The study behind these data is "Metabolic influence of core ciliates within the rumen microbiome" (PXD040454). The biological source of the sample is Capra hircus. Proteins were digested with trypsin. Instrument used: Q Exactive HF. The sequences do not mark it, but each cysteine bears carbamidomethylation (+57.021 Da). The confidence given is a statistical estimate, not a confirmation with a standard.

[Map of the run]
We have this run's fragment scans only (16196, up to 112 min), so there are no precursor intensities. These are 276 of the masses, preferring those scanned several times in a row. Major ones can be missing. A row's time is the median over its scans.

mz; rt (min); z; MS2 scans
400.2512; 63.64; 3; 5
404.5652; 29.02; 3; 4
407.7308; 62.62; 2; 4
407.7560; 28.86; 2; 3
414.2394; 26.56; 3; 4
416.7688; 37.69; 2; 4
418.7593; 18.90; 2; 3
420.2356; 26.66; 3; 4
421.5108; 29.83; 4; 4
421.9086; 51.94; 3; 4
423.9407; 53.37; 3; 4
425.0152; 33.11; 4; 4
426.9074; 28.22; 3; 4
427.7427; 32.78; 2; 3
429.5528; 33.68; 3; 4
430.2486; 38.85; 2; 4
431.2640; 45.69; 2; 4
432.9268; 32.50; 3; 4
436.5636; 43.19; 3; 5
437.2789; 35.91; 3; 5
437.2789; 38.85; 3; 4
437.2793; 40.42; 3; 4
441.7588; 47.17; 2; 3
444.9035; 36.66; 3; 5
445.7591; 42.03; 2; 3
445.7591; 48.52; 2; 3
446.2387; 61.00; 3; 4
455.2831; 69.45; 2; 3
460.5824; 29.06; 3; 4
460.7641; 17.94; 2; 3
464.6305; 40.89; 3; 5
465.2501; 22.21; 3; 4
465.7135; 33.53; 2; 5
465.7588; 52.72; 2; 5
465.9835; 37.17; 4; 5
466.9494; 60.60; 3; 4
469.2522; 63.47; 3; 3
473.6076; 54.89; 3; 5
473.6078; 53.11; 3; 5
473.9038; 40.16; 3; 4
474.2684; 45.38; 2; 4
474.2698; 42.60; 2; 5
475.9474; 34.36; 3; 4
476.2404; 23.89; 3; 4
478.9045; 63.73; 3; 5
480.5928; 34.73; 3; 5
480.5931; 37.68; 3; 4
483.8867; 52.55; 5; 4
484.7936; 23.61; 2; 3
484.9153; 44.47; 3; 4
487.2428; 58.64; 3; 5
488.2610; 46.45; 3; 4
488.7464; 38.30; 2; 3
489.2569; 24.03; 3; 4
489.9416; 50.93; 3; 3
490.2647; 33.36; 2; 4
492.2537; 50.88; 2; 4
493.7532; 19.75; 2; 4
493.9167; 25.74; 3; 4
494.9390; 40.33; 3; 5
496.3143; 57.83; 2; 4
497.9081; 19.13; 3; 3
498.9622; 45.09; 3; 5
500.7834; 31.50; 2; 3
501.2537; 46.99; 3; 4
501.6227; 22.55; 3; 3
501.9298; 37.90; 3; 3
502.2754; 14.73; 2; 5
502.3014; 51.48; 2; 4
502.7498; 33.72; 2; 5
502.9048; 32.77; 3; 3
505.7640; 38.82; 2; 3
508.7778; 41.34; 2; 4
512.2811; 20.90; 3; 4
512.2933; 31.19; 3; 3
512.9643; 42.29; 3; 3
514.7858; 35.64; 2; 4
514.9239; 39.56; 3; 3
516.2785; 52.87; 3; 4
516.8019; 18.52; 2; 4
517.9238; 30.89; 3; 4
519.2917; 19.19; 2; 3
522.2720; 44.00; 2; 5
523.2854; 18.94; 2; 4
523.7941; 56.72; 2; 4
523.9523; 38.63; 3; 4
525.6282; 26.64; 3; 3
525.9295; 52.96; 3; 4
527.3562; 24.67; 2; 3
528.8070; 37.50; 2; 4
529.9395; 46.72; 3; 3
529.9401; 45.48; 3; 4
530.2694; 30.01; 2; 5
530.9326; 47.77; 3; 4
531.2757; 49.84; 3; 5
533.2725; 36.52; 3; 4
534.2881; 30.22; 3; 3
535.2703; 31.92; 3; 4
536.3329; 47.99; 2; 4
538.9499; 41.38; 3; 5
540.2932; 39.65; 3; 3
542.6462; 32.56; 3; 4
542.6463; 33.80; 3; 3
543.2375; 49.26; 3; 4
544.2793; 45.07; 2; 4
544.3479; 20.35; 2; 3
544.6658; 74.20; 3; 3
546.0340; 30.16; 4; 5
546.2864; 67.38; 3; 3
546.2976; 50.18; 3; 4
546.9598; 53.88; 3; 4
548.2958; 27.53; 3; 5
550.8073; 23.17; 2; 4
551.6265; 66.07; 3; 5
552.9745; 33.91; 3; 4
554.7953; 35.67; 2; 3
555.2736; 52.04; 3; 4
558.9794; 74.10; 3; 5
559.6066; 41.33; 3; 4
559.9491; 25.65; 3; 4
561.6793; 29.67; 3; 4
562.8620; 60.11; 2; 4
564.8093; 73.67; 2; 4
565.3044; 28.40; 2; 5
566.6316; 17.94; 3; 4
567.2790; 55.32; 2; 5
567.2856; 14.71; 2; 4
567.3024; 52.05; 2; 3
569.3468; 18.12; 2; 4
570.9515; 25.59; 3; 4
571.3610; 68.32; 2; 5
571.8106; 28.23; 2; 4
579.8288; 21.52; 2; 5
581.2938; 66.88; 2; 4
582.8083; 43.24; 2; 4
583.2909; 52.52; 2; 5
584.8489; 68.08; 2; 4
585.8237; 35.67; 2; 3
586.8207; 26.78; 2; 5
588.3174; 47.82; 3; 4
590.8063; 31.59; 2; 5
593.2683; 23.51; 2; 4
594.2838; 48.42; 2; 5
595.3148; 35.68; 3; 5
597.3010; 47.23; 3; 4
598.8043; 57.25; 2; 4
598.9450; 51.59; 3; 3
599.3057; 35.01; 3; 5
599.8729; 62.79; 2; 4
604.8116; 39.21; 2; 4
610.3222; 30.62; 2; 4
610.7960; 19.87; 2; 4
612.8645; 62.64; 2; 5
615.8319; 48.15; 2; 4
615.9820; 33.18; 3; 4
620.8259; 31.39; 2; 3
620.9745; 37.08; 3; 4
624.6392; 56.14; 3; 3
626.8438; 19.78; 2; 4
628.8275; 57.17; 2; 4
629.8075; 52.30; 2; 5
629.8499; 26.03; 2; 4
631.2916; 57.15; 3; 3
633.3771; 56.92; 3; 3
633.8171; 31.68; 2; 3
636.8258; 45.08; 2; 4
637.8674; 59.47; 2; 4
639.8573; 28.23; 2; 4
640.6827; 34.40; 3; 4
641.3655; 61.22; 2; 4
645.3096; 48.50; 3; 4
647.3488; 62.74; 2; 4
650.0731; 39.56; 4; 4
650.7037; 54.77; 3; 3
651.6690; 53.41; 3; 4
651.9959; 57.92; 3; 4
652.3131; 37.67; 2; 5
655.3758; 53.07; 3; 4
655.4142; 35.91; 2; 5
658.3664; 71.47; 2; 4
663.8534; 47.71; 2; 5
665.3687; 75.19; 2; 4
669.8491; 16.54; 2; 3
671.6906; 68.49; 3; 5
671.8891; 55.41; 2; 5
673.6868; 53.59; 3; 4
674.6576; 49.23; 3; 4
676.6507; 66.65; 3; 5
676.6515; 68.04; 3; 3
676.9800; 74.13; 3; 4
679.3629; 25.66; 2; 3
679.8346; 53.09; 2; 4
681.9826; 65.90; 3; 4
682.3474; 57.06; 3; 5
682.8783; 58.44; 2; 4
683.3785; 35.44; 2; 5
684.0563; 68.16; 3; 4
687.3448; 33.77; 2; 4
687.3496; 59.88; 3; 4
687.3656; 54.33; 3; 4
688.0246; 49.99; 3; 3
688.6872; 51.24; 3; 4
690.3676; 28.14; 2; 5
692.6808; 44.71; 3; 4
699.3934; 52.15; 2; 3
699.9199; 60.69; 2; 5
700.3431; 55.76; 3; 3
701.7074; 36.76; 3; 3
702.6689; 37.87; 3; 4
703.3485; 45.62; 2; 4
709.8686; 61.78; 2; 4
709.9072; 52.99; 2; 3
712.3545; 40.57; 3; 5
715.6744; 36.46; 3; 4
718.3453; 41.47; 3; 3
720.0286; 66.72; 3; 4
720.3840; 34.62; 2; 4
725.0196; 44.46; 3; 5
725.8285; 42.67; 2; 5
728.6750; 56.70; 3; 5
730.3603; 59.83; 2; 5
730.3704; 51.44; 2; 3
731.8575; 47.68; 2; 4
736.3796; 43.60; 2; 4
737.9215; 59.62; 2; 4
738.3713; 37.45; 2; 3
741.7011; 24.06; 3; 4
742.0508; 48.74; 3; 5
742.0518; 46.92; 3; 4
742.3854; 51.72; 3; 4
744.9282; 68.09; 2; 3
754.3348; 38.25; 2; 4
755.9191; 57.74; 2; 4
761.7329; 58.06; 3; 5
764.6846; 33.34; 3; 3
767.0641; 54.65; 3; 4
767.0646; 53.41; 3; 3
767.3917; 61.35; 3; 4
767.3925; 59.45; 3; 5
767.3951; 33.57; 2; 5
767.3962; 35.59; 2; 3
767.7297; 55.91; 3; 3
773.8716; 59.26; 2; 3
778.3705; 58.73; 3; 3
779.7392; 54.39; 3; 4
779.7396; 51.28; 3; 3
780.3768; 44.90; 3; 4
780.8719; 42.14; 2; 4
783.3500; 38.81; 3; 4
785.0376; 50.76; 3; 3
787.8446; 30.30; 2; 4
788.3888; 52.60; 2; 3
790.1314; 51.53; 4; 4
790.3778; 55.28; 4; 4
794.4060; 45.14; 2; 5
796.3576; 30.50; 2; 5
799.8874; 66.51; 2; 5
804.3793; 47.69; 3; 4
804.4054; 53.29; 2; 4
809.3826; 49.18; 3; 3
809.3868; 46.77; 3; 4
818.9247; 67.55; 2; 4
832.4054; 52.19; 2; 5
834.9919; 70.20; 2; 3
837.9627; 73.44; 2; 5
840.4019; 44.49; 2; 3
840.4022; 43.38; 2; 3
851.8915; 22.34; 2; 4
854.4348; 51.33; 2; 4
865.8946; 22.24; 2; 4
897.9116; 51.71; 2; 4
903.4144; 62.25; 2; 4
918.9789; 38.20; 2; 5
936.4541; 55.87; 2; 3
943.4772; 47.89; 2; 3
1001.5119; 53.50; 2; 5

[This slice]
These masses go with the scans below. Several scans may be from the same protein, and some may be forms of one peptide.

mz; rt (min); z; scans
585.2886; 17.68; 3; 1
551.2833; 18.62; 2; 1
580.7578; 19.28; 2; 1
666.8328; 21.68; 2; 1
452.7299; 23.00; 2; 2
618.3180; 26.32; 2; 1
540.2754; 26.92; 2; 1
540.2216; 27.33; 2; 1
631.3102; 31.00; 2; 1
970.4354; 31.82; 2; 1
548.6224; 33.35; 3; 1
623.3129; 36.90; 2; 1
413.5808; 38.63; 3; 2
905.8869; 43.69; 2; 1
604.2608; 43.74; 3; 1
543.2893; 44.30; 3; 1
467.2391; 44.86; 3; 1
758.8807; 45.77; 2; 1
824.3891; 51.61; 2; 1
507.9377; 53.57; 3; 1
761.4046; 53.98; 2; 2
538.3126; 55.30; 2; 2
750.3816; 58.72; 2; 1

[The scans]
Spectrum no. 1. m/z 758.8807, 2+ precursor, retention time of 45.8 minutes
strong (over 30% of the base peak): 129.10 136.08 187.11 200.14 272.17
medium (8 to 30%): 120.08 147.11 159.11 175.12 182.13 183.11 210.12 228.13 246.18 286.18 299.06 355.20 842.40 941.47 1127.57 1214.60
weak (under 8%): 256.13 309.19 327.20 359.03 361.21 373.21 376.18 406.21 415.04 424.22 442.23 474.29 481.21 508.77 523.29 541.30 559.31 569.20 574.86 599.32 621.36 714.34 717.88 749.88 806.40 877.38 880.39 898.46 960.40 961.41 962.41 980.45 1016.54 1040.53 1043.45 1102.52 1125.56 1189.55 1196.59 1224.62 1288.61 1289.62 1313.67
Sequences that fit: {"QVVSGM(ox)NYFLDVK selected as M+1": 0.99}
Protein: Cystatin domain-containing protein (A0A8C2R6Z8)
Peak identities: F immonium (120.08), y1-H2O (129.10), Y immonium (136.08), y1 (147.11), a2 (200.14), b2-H2O (210.12), b2 (228.13), y2 (246.18), internal VVS (286.18), b3-H2O (309.19), b3 (327.20), y3 (361.21), internal FLD (376.18), y4 (474.29), y5 (621.36), b8-H2O (877.38), y7 (898.46), y9 (1102.52), y10-CH4SO (1125.56), y10 (1189.55), y11-CH4SO (1224.62), y11 (1288.61), y11 M+1 (1289.62)

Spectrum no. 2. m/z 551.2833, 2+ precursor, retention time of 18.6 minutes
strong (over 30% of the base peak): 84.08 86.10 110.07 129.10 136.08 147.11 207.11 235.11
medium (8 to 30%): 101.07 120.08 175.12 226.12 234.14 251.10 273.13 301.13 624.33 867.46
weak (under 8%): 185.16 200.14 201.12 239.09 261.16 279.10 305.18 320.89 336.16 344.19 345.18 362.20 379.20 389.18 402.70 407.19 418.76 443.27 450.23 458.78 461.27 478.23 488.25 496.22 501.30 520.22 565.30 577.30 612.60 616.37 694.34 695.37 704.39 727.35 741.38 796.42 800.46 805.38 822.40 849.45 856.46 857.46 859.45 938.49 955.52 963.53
Sequences that fit: {"YAATAYVQSK": 0.99}
Protein: Alpha-2-macroglobulin like 1 (A2ML1, A0A452ECU0)
Peak identities: K-NH3 immonium (84.08), Q immonium (101.07), y1-H2O (129.10), Y immonium (136.08), y1 (147.11), a2 (207.11), y2 (234.14), b2 (235.11), internal TAY (336.16), y3-H2O (344.19), y3-NH3 (345.18), y3 (362.20), a4 (379.20), b4-H2O (389.18), b4 (407.19), y4-H2O (443.27), a5 (450.23), y4 (461.27), b5 (478.23), y5 (624.33), y6 (695.37), y7 (796.42), y8-H2O (849.45), y8 (867.46), y9 (938.49)

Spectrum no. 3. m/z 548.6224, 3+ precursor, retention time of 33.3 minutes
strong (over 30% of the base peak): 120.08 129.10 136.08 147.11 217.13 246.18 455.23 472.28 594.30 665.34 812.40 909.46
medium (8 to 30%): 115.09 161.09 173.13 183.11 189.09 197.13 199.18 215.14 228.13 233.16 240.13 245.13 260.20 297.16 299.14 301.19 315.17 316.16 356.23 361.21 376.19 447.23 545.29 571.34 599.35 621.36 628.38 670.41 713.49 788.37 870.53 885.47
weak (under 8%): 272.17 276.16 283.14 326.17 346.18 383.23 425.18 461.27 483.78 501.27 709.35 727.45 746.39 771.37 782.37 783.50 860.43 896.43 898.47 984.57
Sequences that fit: {"KQVVSGM(ox)NYFLDVK": 0.99}
Protein: Cystatin domain-containing protein (A0A8C2R6Z8)
Peak identities: b2-H2O++ (120.08), y1-H2O (129.10), Y immonium (136.08), y1 (147.11), b2-NH3 (240.13), y2 (246.18), b3 (356.23), y3 (361.21), internal FLD (376.19), internal NYF (425.18), b6 (599.35), y5 (621.36), b7 (746.39), b8 (860.43), y7 (898.47)

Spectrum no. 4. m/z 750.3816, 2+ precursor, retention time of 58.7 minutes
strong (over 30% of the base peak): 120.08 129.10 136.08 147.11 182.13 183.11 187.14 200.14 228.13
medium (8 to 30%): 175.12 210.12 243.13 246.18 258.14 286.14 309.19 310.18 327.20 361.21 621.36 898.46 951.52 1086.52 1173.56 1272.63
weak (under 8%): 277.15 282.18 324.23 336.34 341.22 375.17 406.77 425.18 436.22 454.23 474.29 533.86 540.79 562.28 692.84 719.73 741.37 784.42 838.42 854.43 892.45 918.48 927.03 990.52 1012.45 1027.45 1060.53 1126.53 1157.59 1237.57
Relative to scan 3, the neutral mass is about 144.10 Da lighter. Shared peaks include scan 3's y1, y2, y3, y5 and y7.
Sequences that fit: {"QVVSGMNYFLDVK": 0.99}
Protein: Cystatin domain-containing protein (A0A8C2R6Z8)
Peak identities: F immonium (120.08), y1-H2O (129.10), Y immonium (136.08), y1 (147.11), a2 (200.14), b2-H2O (210.12), b2 (228.13), y2 (246.18), b3-H2O (309.19), b3-NH3 (310.18), b3 (327.20), y3 (361.21), internal VSGM (375.17), internal NYF (425.18), b5-NH3 (454.23), y4 (474.29), y5 (621.36), precursor-H2O++ (741.37), y6 (784.42), y7 (898.46), y9 (1086.52), y10 (1173.56), y11 (1272.63)

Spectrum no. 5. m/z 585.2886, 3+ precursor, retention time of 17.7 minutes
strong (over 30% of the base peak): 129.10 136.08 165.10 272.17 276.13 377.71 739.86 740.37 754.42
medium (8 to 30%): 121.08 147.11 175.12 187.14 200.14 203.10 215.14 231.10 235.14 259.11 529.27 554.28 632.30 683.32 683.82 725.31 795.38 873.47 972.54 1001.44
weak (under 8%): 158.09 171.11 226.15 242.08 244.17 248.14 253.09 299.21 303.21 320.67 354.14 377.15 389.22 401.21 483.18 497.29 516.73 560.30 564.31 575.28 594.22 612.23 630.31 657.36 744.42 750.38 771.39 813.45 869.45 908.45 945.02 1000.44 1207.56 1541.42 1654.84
Sequences that fit: {"FQLEETHDPKQEPR": 0.99}
Protein: Alpha-2-macroglobulin like 1 (A2ML1, A0A452ECU0)
Peak identities: y1-NH3 (158.09), y1 (175.12), a2 (248.14), b2-NH3 (259.11), y2 (272.17), b2 (276.13), y5-NH3++ (320.67), internal THD (354.14), y6++ (377.71), b3 (389.22), y3 (401.21), internal ETHD (483.18), y4 (529.27), y9++ (554.28), y5 (657.36), y11++ (683.32), y11++ M+1 (683.82), y12++ (739.86), y12++ M+1 (740.37), y6 (754.42), y13-NH3++ (795.38), y7 (869.45), b8 (1000.44)

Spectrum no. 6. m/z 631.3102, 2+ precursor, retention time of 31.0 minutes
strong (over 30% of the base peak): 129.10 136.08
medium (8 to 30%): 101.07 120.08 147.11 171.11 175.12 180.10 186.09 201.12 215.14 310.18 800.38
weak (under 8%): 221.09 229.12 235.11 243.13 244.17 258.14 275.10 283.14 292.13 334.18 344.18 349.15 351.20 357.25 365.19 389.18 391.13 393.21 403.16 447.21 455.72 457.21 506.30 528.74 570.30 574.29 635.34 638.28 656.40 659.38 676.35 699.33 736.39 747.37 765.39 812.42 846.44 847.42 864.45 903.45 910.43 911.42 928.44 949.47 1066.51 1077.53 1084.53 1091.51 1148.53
Sequences that fit: {"LGYQTELM(ox)YK": 0.99}
Protein: Alpha-2-macroglobulin like 1 (A2ML1, A0A452ECU0)
Peak identities: Q immonium (101.07), y1-H2O (129.10), Y immonium (136.08), y1 (147.11), b2 (171.11), internal EL-CO (215.14), internal GY (221.09), internal EL (243.13), internal YQ (292.13), y2 (310.18), b3 (334.18), internal TEL (344.18), internal GYQ (349.15), y3-CH4SO (393.21), y7-H2O++ (455.72), y3 (457.21), y4-CH4SO (506.30), y4 (570.30), y5-CH4SO (635.34), y5 (699.33), y6-CH4SO (736.39), y6 (800.38), y7-CH4SO (864.45), y7-H2O (910.43), y7-NH3 (911.42), y7 (928.44), y9-CH4SO (1084.53), y8 (1091.51), y9 (1148.53)

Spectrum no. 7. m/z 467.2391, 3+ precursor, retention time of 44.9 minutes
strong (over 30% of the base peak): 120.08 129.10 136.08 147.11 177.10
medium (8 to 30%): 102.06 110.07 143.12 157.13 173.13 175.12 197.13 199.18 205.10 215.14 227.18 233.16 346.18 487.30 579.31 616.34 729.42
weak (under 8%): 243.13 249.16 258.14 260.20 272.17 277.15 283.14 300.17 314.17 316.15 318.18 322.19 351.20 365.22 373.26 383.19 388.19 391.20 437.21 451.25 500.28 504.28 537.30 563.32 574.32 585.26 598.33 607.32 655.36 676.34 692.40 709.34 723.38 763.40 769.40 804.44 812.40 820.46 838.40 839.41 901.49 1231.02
Sequences that fit: unknown

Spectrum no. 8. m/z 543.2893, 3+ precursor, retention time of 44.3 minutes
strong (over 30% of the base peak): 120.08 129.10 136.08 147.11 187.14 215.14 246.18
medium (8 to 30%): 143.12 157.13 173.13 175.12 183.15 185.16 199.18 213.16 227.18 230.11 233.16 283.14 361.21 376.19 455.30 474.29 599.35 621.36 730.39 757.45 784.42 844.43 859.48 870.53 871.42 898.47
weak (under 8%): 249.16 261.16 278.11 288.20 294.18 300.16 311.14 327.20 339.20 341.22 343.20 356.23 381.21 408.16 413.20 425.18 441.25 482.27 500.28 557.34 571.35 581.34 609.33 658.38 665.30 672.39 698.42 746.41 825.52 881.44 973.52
Relative to scan 3, this peptide measures about 16.00 Da lighter. Shared peaks include that scan's b3, b6, y1, y2, y3, y5 and y7. Shifted by that mass: that scan's b7 to 730.39, b8 to 844.43.
Sequences that fit: {"KQVVSGMNYFLDVK": 0.99}
Protein: Cystatin domain-containing protein (A0A8C2R6Z8)
Peak identities: b2-H2O++ (120.08), y1-H2O (129.10), Y immonium (136.08), y1 (147.11), internal FL-CO (233.16), y2 (246.18), internal FL (261.16), internal NY (278.11), internal YF-CO (283.14), internal YF (311.14), internal QVV (327.20), b3-NH3 (339.20), y3-H2O (343.20), b3 (356.23), y3 (361.21), internal FLD (376.19), internal NYF (425.18), b4 (455.30), y4 (474.29), b6-H2O (581.34), b6 (599.35), y5 (621.36), b7 (730.39), y6 (784.42), b8 (844.43), y7-NH3 (881.44), y7 (898.47)

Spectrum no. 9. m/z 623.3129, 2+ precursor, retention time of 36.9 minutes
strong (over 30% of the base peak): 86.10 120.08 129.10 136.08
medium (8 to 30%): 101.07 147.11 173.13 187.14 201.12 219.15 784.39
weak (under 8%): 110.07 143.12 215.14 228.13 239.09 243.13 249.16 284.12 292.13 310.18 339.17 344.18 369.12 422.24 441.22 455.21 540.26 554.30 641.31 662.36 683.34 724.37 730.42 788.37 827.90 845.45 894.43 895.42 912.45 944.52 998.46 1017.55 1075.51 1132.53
Relative to scan 6, the neutral mass is about 15.99 Da lighter. Shared peaks include that scan's y1 and y2. Moved by the same mass: scan 6's y3 to 441.22, y4 to 554.30, y5 to 683.34, y6 to 784.39, y7 to 912.45.
Sequences that fit: {"LGYQTELMYK": 0.99}
Protein: Alpha-2-macroglobulin like 1 (A2ML1, A0A452ECU0)
Peak identities: L/I immonium (86.10), Q immonium (101.07), y1-H2O (129.10), Y immonium (136.08), a2 (143.12), y1 (147.11), internal EL-CO (215.14), internal EL (243.13), internal YQ (292.13), y2 (310.18), internal TEL (344.18), y3 (441.22), y4 (554.30), y5 (683.34), y6 (784.39), y7-H2O (894.43), y7-NH3 (895.42), y7 (912.45), y8 (1075.51), y9 (1132.53)

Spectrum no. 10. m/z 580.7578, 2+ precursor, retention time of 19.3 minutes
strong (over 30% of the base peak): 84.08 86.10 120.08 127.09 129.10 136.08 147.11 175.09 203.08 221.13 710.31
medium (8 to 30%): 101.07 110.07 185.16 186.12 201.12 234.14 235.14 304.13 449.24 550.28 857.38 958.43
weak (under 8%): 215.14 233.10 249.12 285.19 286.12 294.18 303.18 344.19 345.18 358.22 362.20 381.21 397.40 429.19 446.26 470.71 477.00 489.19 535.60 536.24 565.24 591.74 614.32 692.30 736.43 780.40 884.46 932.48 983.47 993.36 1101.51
Sequences that fit: {"AMTFCTSQSK": 0.99}
Protein: Alpha-2-macroglobulin like 1 (A2ML1, A0A452ECU0)
Peak identities: K-NH3 immonium (84.08), Q immonium (101.07), F immonium (120.08), y1-H2O (129.10), y1 (147.11), a2 (175.09), b2 (203.08), y2 (234.14), b3-H2O (286.12), b3 (304.13), y3-H2O (344.19), y3-NH3 (345.18), y3 (362.20), y7++ (429.19), y4 (449.24), y8-H2O++ (470.71), y9-H2O++ (536.24), y5 (550.28), y6-H2O (692.30), y6 (710.31), y7 (857.38), y8 (958.43)

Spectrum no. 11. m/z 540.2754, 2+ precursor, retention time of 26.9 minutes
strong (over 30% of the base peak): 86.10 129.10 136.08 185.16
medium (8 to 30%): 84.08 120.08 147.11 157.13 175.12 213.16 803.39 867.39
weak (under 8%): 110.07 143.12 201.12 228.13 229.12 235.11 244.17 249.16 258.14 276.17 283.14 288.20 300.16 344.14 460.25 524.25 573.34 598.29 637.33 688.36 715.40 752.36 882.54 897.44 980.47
Sequences that fit: {"VLDDLTM(ox)TR": 0.99}
Protein: IF rod domain-containing protein (A0A8C2PDD7)
Peak identities: L/I immonium (86.10), y1 (175.12), a2 (185.16), internal LD-CO (201.12), b2 (213.16), internal LD (229.12), y2 (276.17), internal LDD (344.14), y4-CH4SO (460.25), y4 (524.25), y5-CH4SO (573.34), y5 (637.33), y6-CH4SO (688.36), y6 (752.36), y7-CH4SO (803.39), y7 (867.39), y8 (980.47)

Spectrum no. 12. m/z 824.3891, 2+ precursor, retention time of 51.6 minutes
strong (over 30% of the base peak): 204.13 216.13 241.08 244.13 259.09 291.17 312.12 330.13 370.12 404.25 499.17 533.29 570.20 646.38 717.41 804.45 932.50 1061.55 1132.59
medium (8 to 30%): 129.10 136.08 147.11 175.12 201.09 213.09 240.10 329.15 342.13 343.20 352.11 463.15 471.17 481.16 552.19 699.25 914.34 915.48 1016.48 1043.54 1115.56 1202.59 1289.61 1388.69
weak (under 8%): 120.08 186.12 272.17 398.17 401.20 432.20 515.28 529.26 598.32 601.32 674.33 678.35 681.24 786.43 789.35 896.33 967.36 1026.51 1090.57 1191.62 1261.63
Sequences that fit: {"QEEEAEQSALELSGK": 0.99}
Protein: Lipocalin/cytosolic fatty-acid binding domain-containing protein (A0A452DPA8)
Peak identities: y1-H2O (129.10), y1 (147.11), y2-H2O (186.12), internal EA (201.09), y2 (204.13), b2-H2O (240.10), b2-NH3 (241.08), internal EE (259.09), y3 (291.17), internal EEA-H2O (312.12), internal AEQ (329.15), internal EEA (330.13), b3-NH3 (370.12), internal SALE (401.20), y4 (404.25), b4-NH3 (499.17), y5-H2O (515.28), y5 (533.29), b5-NH3 (570.20), y6 (646.38), b6-NH3 (699.25), y7 (717.41), y8-H2O (786.43), y8 (804.45), b8-NH3 (914.34), y9-NH3 (915.48), y9 (932.50), y10-H2O (1043.54), y10 (1061.55), y11-NH3 (1115.56), y11 (1132.59), y12 (1261.63)

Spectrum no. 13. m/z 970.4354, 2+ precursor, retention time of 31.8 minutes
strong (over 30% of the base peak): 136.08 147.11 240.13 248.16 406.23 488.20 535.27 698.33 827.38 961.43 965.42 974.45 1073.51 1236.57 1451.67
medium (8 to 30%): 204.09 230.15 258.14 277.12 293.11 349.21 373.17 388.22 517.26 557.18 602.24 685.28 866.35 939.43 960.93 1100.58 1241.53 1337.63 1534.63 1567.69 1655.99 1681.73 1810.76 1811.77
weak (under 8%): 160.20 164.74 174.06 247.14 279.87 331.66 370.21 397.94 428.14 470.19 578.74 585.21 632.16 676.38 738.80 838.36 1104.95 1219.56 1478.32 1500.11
Sequences that fit: {"KEDDNTYVFEYEGTTK selected as M+1": 0.99}
Protein: Lipocalin/cytosolic fatty-acid binding domain-containing protein (A0A452DPA8)
Peak identities: Y immonium (136.08), y1 (147.11), a2 (230.15), b2-H2O (240.13), internal VF (247.14), y2 (248.16), b2 (258.14), internal FE (277.12), internal EY (293.11), y3 (349.21), b3 (373.17), y4-H2O (388.22), y4 (406.23), b4-H2O (470.19), b4 (488.20), y5-H2O (517.26), y5 (535.27), b5-NH3 (585.21), b5 (602.24), b6-H2O (685.28), y6 (698.33), y7 (827.38), a7 (838.36), b7 (866.35), precursor-H2O++ (960.93), precursor-H2O++ M+1 (961.43), b8 (965.42), y8 (974.45), y9 (1073.51), y10-NH3 (1219.56), y10 (1236.57), b10 (1241.53), y11 (1337.63), y12 (1451.67), y14 (1681.73), y15 (1810.76), y15 M+1 (1811.77)

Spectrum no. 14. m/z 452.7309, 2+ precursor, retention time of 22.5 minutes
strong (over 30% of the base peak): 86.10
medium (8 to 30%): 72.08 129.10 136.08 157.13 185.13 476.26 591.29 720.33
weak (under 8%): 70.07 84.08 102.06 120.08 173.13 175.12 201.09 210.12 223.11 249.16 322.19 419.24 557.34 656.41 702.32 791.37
Sequences that fit: {"IAEN(deam)GPFR": 0.99}
Protein: Lipocalin/cytosolic fatty-acid binding domain-containing protein (A0A452DPA8)
Peak identities: P immonium (70.07), L/I immonium (86.10), E immonium (102.06), F immonium (120.08), a2 (157.13), y1 (175.12), b2 (185.13), internal AE (201.09), y2 (322.19), y3 (419.24), y4 (476.26), y5 (591.29), y6-H2O (702.32), y6 (720.33), y7 (791.37)

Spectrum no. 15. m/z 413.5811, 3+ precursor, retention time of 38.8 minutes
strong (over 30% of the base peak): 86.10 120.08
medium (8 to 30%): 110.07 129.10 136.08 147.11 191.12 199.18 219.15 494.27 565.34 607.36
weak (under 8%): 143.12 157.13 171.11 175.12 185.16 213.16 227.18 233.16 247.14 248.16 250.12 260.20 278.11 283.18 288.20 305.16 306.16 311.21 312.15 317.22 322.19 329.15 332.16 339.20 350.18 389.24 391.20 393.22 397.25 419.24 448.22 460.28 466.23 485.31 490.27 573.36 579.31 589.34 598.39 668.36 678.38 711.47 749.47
Sequences that fit: {"NYLVALPAHLK": 0.85}
Protein: Alpha-2-macroglobulin like 1 (A2ML1, A0A452ECU0)
Peak identities: L/I immonium (86.10), H immonium (110.07), y1-H2O (129.10), Y immonium (136.08), y1 (147.11), a2 (250.12), y2 (260.20), b2 (278.11), y5++ (283.18), internal PAH (306.16), internal AHL (322.19), b3 (391.20), y3 (397.25), internal LPAH (419.24), b4 (490.27), y5 (565.34), y7 (749.47)

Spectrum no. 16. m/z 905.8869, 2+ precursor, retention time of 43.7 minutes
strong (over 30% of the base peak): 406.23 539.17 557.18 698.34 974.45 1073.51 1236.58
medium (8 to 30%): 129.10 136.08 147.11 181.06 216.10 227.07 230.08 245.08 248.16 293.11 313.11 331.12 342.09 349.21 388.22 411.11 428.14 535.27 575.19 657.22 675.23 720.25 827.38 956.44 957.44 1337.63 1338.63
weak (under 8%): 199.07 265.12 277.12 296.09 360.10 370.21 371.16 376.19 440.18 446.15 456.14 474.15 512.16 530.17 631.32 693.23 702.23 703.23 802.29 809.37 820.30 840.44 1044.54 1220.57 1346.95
Sequences that fit: {"EDDNTYVFEYEGTTK": 0.99}
Protein: Lipocalin/cytosolic fatty-acid binding domain-containing protein (A0A452DPA8)
Peak identities: y1-H2O (129.10), Y immonium (136.08), y1 (147.11), internal NT (216.10), b2-H2O (227.07), internal DN (230.08), b2 (245.08), y2 (248.16), internal TY (265.12), internal FE (277.12), internal EY (293.11), internal DNT-H2O (313.11), internal DNT (331.12), b3-H2O (342.09), y3 (349.21), b3 (360.10), internal VFE (376.19), y4-H2O (388.22), y4 (406.23), internal FEY (440.18), a4 (446.15), b4-H2O (456.14), b4 (474.15), y5 (535.27), b5-H2O (557.18), b5 (575.19), y6 (698.34), b6-H2O (720.25), y7-H2O (809.37), b7-NH3 (820.30), y7 (827.38), y8-H2O (956.44), y8-H2O M+1 (957.44), y8 (974.45), y9 (1073.51), y10 (1236.58), y11 (1337.63), y11 M+1 (1338.63)

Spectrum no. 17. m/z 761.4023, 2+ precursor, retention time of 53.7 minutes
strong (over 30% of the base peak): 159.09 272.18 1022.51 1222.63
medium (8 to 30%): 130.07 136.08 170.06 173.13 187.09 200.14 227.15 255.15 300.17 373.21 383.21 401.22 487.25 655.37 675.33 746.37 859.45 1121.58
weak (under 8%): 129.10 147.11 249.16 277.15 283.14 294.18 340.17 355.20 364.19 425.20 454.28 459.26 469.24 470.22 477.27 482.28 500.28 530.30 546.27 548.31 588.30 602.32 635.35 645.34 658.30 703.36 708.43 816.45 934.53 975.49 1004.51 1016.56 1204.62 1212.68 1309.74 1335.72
Sequences that fit: {"WITVYLASTNPEK": 0.99}
Protein: Lipocalin/cytosolic fatty-acid binding domain-containing protein (A0A452DPA8)
Peak identities: y1-H2O (129.10), Y immonium (136.08), y1 (147.11), W immonium (159.09), internal YL-CO (249.16), a2 (272.18), internal YL (277.15), b2 (300.17), y3-H2O (355.20), internal TVY (364.19), y3 (373.21), b3-H2O (383.21), b3 (401.22), y4-H2O (469.24), y4-NH3 (470.22), internal ITVY (477.27), b4-H2O (482.28), y4 (487.25), b4 (500.28), y5 (588.30), b5-H2O (645.34), y6-NH3 (658.30), y6 (675.33), y7 (746.37), y8 (859.45), y9-H2O (1004.51), y9 (1022.51), y10 (1121.58), y11-H2O (1204.62), y11 (1222.63), y12 (1335.72)

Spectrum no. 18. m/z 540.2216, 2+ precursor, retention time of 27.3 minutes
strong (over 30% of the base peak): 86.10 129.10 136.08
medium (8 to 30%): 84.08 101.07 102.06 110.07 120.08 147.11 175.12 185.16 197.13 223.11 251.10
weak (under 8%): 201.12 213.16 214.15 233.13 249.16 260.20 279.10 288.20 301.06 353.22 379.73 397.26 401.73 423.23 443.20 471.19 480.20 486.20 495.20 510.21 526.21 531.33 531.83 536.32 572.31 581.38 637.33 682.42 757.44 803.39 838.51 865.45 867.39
Sequences that fit: no confident match

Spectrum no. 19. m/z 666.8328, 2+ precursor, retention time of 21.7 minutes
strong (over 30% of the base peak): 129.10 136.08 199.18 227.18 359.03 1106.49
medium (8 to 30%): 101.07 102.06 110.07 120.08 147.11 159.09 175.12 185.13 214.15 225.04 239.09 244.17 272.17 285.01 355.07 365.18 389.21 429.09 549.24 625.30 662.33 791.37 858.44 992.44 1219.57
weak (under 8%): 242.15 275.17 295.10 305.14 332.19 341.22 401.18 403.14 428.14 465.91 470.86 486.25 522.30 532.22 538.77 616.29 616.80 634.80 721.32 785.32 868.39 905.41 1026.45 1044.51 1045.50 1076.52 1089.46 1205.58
Sequences that fit: {"ILNSNELCGGQK": 0.99}
Protein: Alpha-2-macroglobulin like 1 (A2ML1, A0A452ECU0)
Peak identities: Q immonium (101.07), E immonium (102.06), y1-H2O (129.10), y1 (147.11), a2 (199.18), b2 (227.18), y2 (275.17), y3 (332.19), b3 (341.22), y4 (389.21), internal CGGQ (403.14), y5-NH3 (532.22), y5 (549.24), y6 (662.33), y7 (791.37), y8 (905.41), y9 (992.44), y10-NH3 (1089.46), y10 (1106.49), y11 (1219.57)

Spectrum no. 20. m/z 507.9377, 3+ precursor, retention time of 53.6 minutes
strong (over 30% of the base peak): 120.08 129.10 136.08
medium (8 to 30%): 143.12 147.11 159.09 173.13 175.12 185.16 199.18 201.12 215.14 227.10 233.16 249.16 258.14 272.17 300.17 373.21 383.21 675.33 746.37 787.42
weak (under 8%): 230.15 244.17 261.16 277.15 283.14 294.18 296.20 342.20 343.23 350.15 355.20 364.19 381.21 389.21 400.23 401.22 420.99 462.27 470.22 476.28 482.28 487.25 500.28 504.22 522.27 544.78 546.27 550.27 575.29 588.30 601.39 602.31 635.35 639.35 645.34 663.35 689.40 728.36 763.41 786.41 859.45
The same neutral mass as scan 17, in a different charge state and at about the same time. The peaks in common include that scan's b4, y1, y3, y4, y5, y6, y7 and y8.
Sequences that fit: {"WITVYLASTNPEK": 0.99}
Protein: Lipocalin/cytosolic fatty-acid binding domain-containing protein (A0A452DPA8)
Peak identities: y1-H2O (129.10), Y immonium (136.08), y1 (147.11), W immonium (159.09), internal TV-CO (173.13), internal TV (201.12), internal IT (215.14), internal PE (227.10), internal YL-CO (249.16), y2-H2O (258.14), a2 (272.17), internal YL (277.15), b2 (300.17), y3-H2O (355.20), internal TVY (364.19), y3 (373.21), b3-H2O (383.21), b3 (401.22), y4-NH3 (470.22), b4-H2O (482.28), y4 (487.25), b4 (500.28), y5 (588.30), a5 (635.35), b5-H2O (645.34), b5 (663.35), y6 (675.33), y7-H2O (728.36), y7 (746.37), y8 (859.45)

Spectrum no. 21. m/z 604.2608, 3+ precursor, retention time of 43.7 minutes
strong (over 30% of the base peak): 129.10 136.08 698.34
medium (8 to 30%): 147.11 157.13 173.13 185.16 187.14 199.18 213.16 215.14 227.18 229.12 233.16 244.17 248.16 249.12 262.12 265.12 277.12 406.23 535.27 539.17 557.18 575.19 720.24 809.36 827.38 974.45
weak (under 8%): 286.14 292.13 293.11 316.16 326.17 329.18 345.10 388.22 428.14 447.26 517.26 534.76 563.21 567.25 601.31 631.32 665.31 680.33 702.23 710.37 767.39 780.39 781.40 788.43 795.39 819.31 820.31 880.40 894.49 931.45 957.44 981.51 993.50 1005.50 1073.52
Same neutral mass as scan 16, in a different charge state and at about the same time. Shared peaks include that scan's y1, y2, y4, y5, y6, y7, y8 and y9.
Sequences that fit: {"EDDNTYVFEYEGTTK": 0.99}
Protein: Lipocalin/cytosolic fatty-acid binding domain-containing protein (A0A452DPA8)
Peak identities: y1-H2O (129.10), Y immonium (136.08), y1 (147.11), y2 (248.16), internal FE-CO (249.12), internal TY (265.12), internal FE (277.12), internal EY (293.11), internal DDN (345.10), y4-H2O (388.22), y4 (406.23), y5-H2O (517.26), y5 (535.27), b5-H2O (557.18), b5 (575.19), y6-H2O (680.33), y6 (698.34), b6-H2O (720.24), y7-H2O (809.36), b7-H2O (819.31), b7-NH3 (820.31), y7 (827.38), y8 (974.45), y9 (1073.52)

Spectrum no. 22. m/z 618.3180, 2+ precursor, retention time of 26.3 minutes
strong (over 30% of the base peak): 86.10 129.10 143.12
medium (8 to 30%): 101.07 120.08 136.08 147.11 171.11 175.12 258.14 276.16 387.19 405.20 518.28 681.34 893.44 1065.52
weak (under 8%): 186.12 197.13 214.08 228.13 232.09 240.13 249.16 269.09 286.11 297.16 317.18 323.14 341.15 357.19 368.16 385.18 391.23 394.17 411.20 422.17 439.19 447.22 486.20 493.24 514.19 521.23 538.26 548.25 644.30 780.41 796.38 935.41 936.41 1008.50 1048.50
Sequences that fit: {"GIGNNVYIEEK": 0.99}
Protein: Alpha-2-macroglobulin like 1 (A2ML1, A0A452ECU0)
Peak identities: L/I immonium (86.10), y1-H2O (129.10), Y immonium (136.08), a2 (143.12), y1 (147.11), b2 (171.11), b3 (228.13), y2-H2O (258.14), y2 (276.16), internal GNN (286.11), internal GNNV (385.18), y3-H2O (387.19), y3 (405.20), b5-NH3 (439.19), y4 (518.28), b6-NH3 (538.26), y5 (681.34), y6 (780.41), y8 (1008.50), y9-NH3 (1048.50), y9 (1065.52)

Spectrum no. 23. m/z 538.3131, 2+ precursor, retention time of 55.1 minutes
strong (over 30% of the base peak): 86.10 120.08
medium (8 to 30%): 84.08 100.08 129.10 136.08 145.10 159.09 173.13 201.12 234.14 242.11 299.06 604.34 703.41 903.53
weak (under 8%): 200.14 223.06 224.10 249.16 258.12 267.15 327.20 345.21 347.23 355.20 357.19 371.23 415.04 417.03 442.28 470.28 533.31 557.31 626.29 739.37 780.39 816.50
Sequences that fit: {"ATSIVAWLSK": 0.99}
Protein: Alpha-2-macroglobulin like 1 (A2ML1, A0A452ECU0)
Peak identities: K-NH3 immonium (84.08), L/I immonium (86.10), y1-H2O (129.10), a2 (145.10), W immonium (159.09), internal SI-CO (173.13), internal SI (201.12), y2 (234.14), b3-H2O (242.11), internal AW (258.12), y3 (347.23), b4-H2O (355.20), internal VAW (357.19), internal SIVA (371.23), internal IVAW (470.28), y4 (533.31), y5 (604.34), y6 (703.41), y7 (816.50), y8 (903.53)

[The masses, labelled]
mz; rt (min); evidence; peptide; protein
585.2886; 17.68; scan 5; FQLEETHDPKQEPR; A2ML1
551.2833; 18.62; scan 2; YAATAYVQSK; A2ML1
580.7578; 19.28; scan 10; AMTFCTSQSK; A2ML1
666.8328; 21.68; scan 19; ILNSNELCGGQK; A2ML1
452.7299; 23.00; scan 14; IAEN(deam)GPFR; Lipocalin/cytosolic fatty-acid binding domain-containing protein (A0A452DPA8)
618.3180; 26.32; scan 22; GIGNNVYIEEK; A2ML1
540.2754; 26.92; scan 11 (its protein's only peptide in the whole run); VLDDLTM(ox)TR; IF rod domain-containing protein (A0A8C2PDD7) (rests on one peptide)
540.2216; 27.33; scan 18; unknown; -
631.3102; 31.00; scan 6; LGYQTELM(ox)YK; A2ML1
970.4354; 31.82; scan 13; KEDDNTYVFEYEGTTK selected as M+1; Lipocalin/cytosolic fatty-acid binding domain-containing protein (A0A452DPA8)
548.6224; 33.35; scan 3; KQVVSGM(ox)NYFLDVK; Cystatin domain-containing protein (A0A8C2R6Z8)
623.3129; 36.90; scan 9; LGYQTELMYK; A2ML1
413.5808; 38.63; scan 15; NYLVALPAHLK; A2ML1
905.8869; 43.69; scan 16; EDDNTYVFEYEGTTK; Lipocalin/cytosolic fatty-acid binding domain-containing protein (A0A452DPA8)
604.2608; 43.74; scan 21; EDDNTYVFEYEGTTK; Lipocalin/cytosolic fatty-acid binding domain-containing protein (A0A452DPA8)
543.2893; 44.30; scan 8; KQVVSGMNYFLDVK; Cystatin domain-containing protein (A0A8C2R6Z8)
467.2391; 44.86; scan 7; unknown; -
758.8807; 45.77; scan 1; QVVSGM(ox)NYFLDVK selected as M+1; Cystatin domain-containing protein (A0A8C2R6Z8)
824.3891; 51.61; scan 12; QEEEAEQSALELSGK; Lipocalin/cytosolic fatty-acid binding domain-containing protein (A0A452DPA8)
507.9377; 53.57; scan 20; WITVYLASTNPEK; Lipocalin/cytosolic fatty-acid binding domain-containing protein (A0A452DPA8)
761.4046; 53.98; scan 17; WITVYLASTNPEK; Lipocalin/cytosolic fatty-acid binding domain-containing protein (A0A452DPA8)
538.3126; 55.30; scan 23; ATSIVAWLSK; A2ML1
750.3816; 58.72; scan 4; QVVSGMNYFLDVK; Cystatin domain-containing protein (A0A8C2R6Z8)

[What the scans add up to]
- Scans 1, 3, 4 and 8: 2 peptides of Cystatin domain-containing protein (A0A8C2R6Z8). These scans cover residues 81-94 of its 258 residues.
- Scans 2, 5, 6, 9, 10, 15, 19, 22 and 23: 8 peptides of Alpha-2-macroglobulin like 1 (A2ML1, A0A452ECU0). These scans cover residues 23-33, 101-111, 420-433, 766-775, 875-886, 1009-1018, 1219-1228 and 1252-1261 of its 1455 residues.
- Scans 12, 13, 14, 16, 17, 20 and 21: 5 peptides of Lipocalin/cytosolic fatty-acid binding domain-containing protein (A0A452DPA8). These scans cover residues 17-52 and 88-103 of its 111 residues.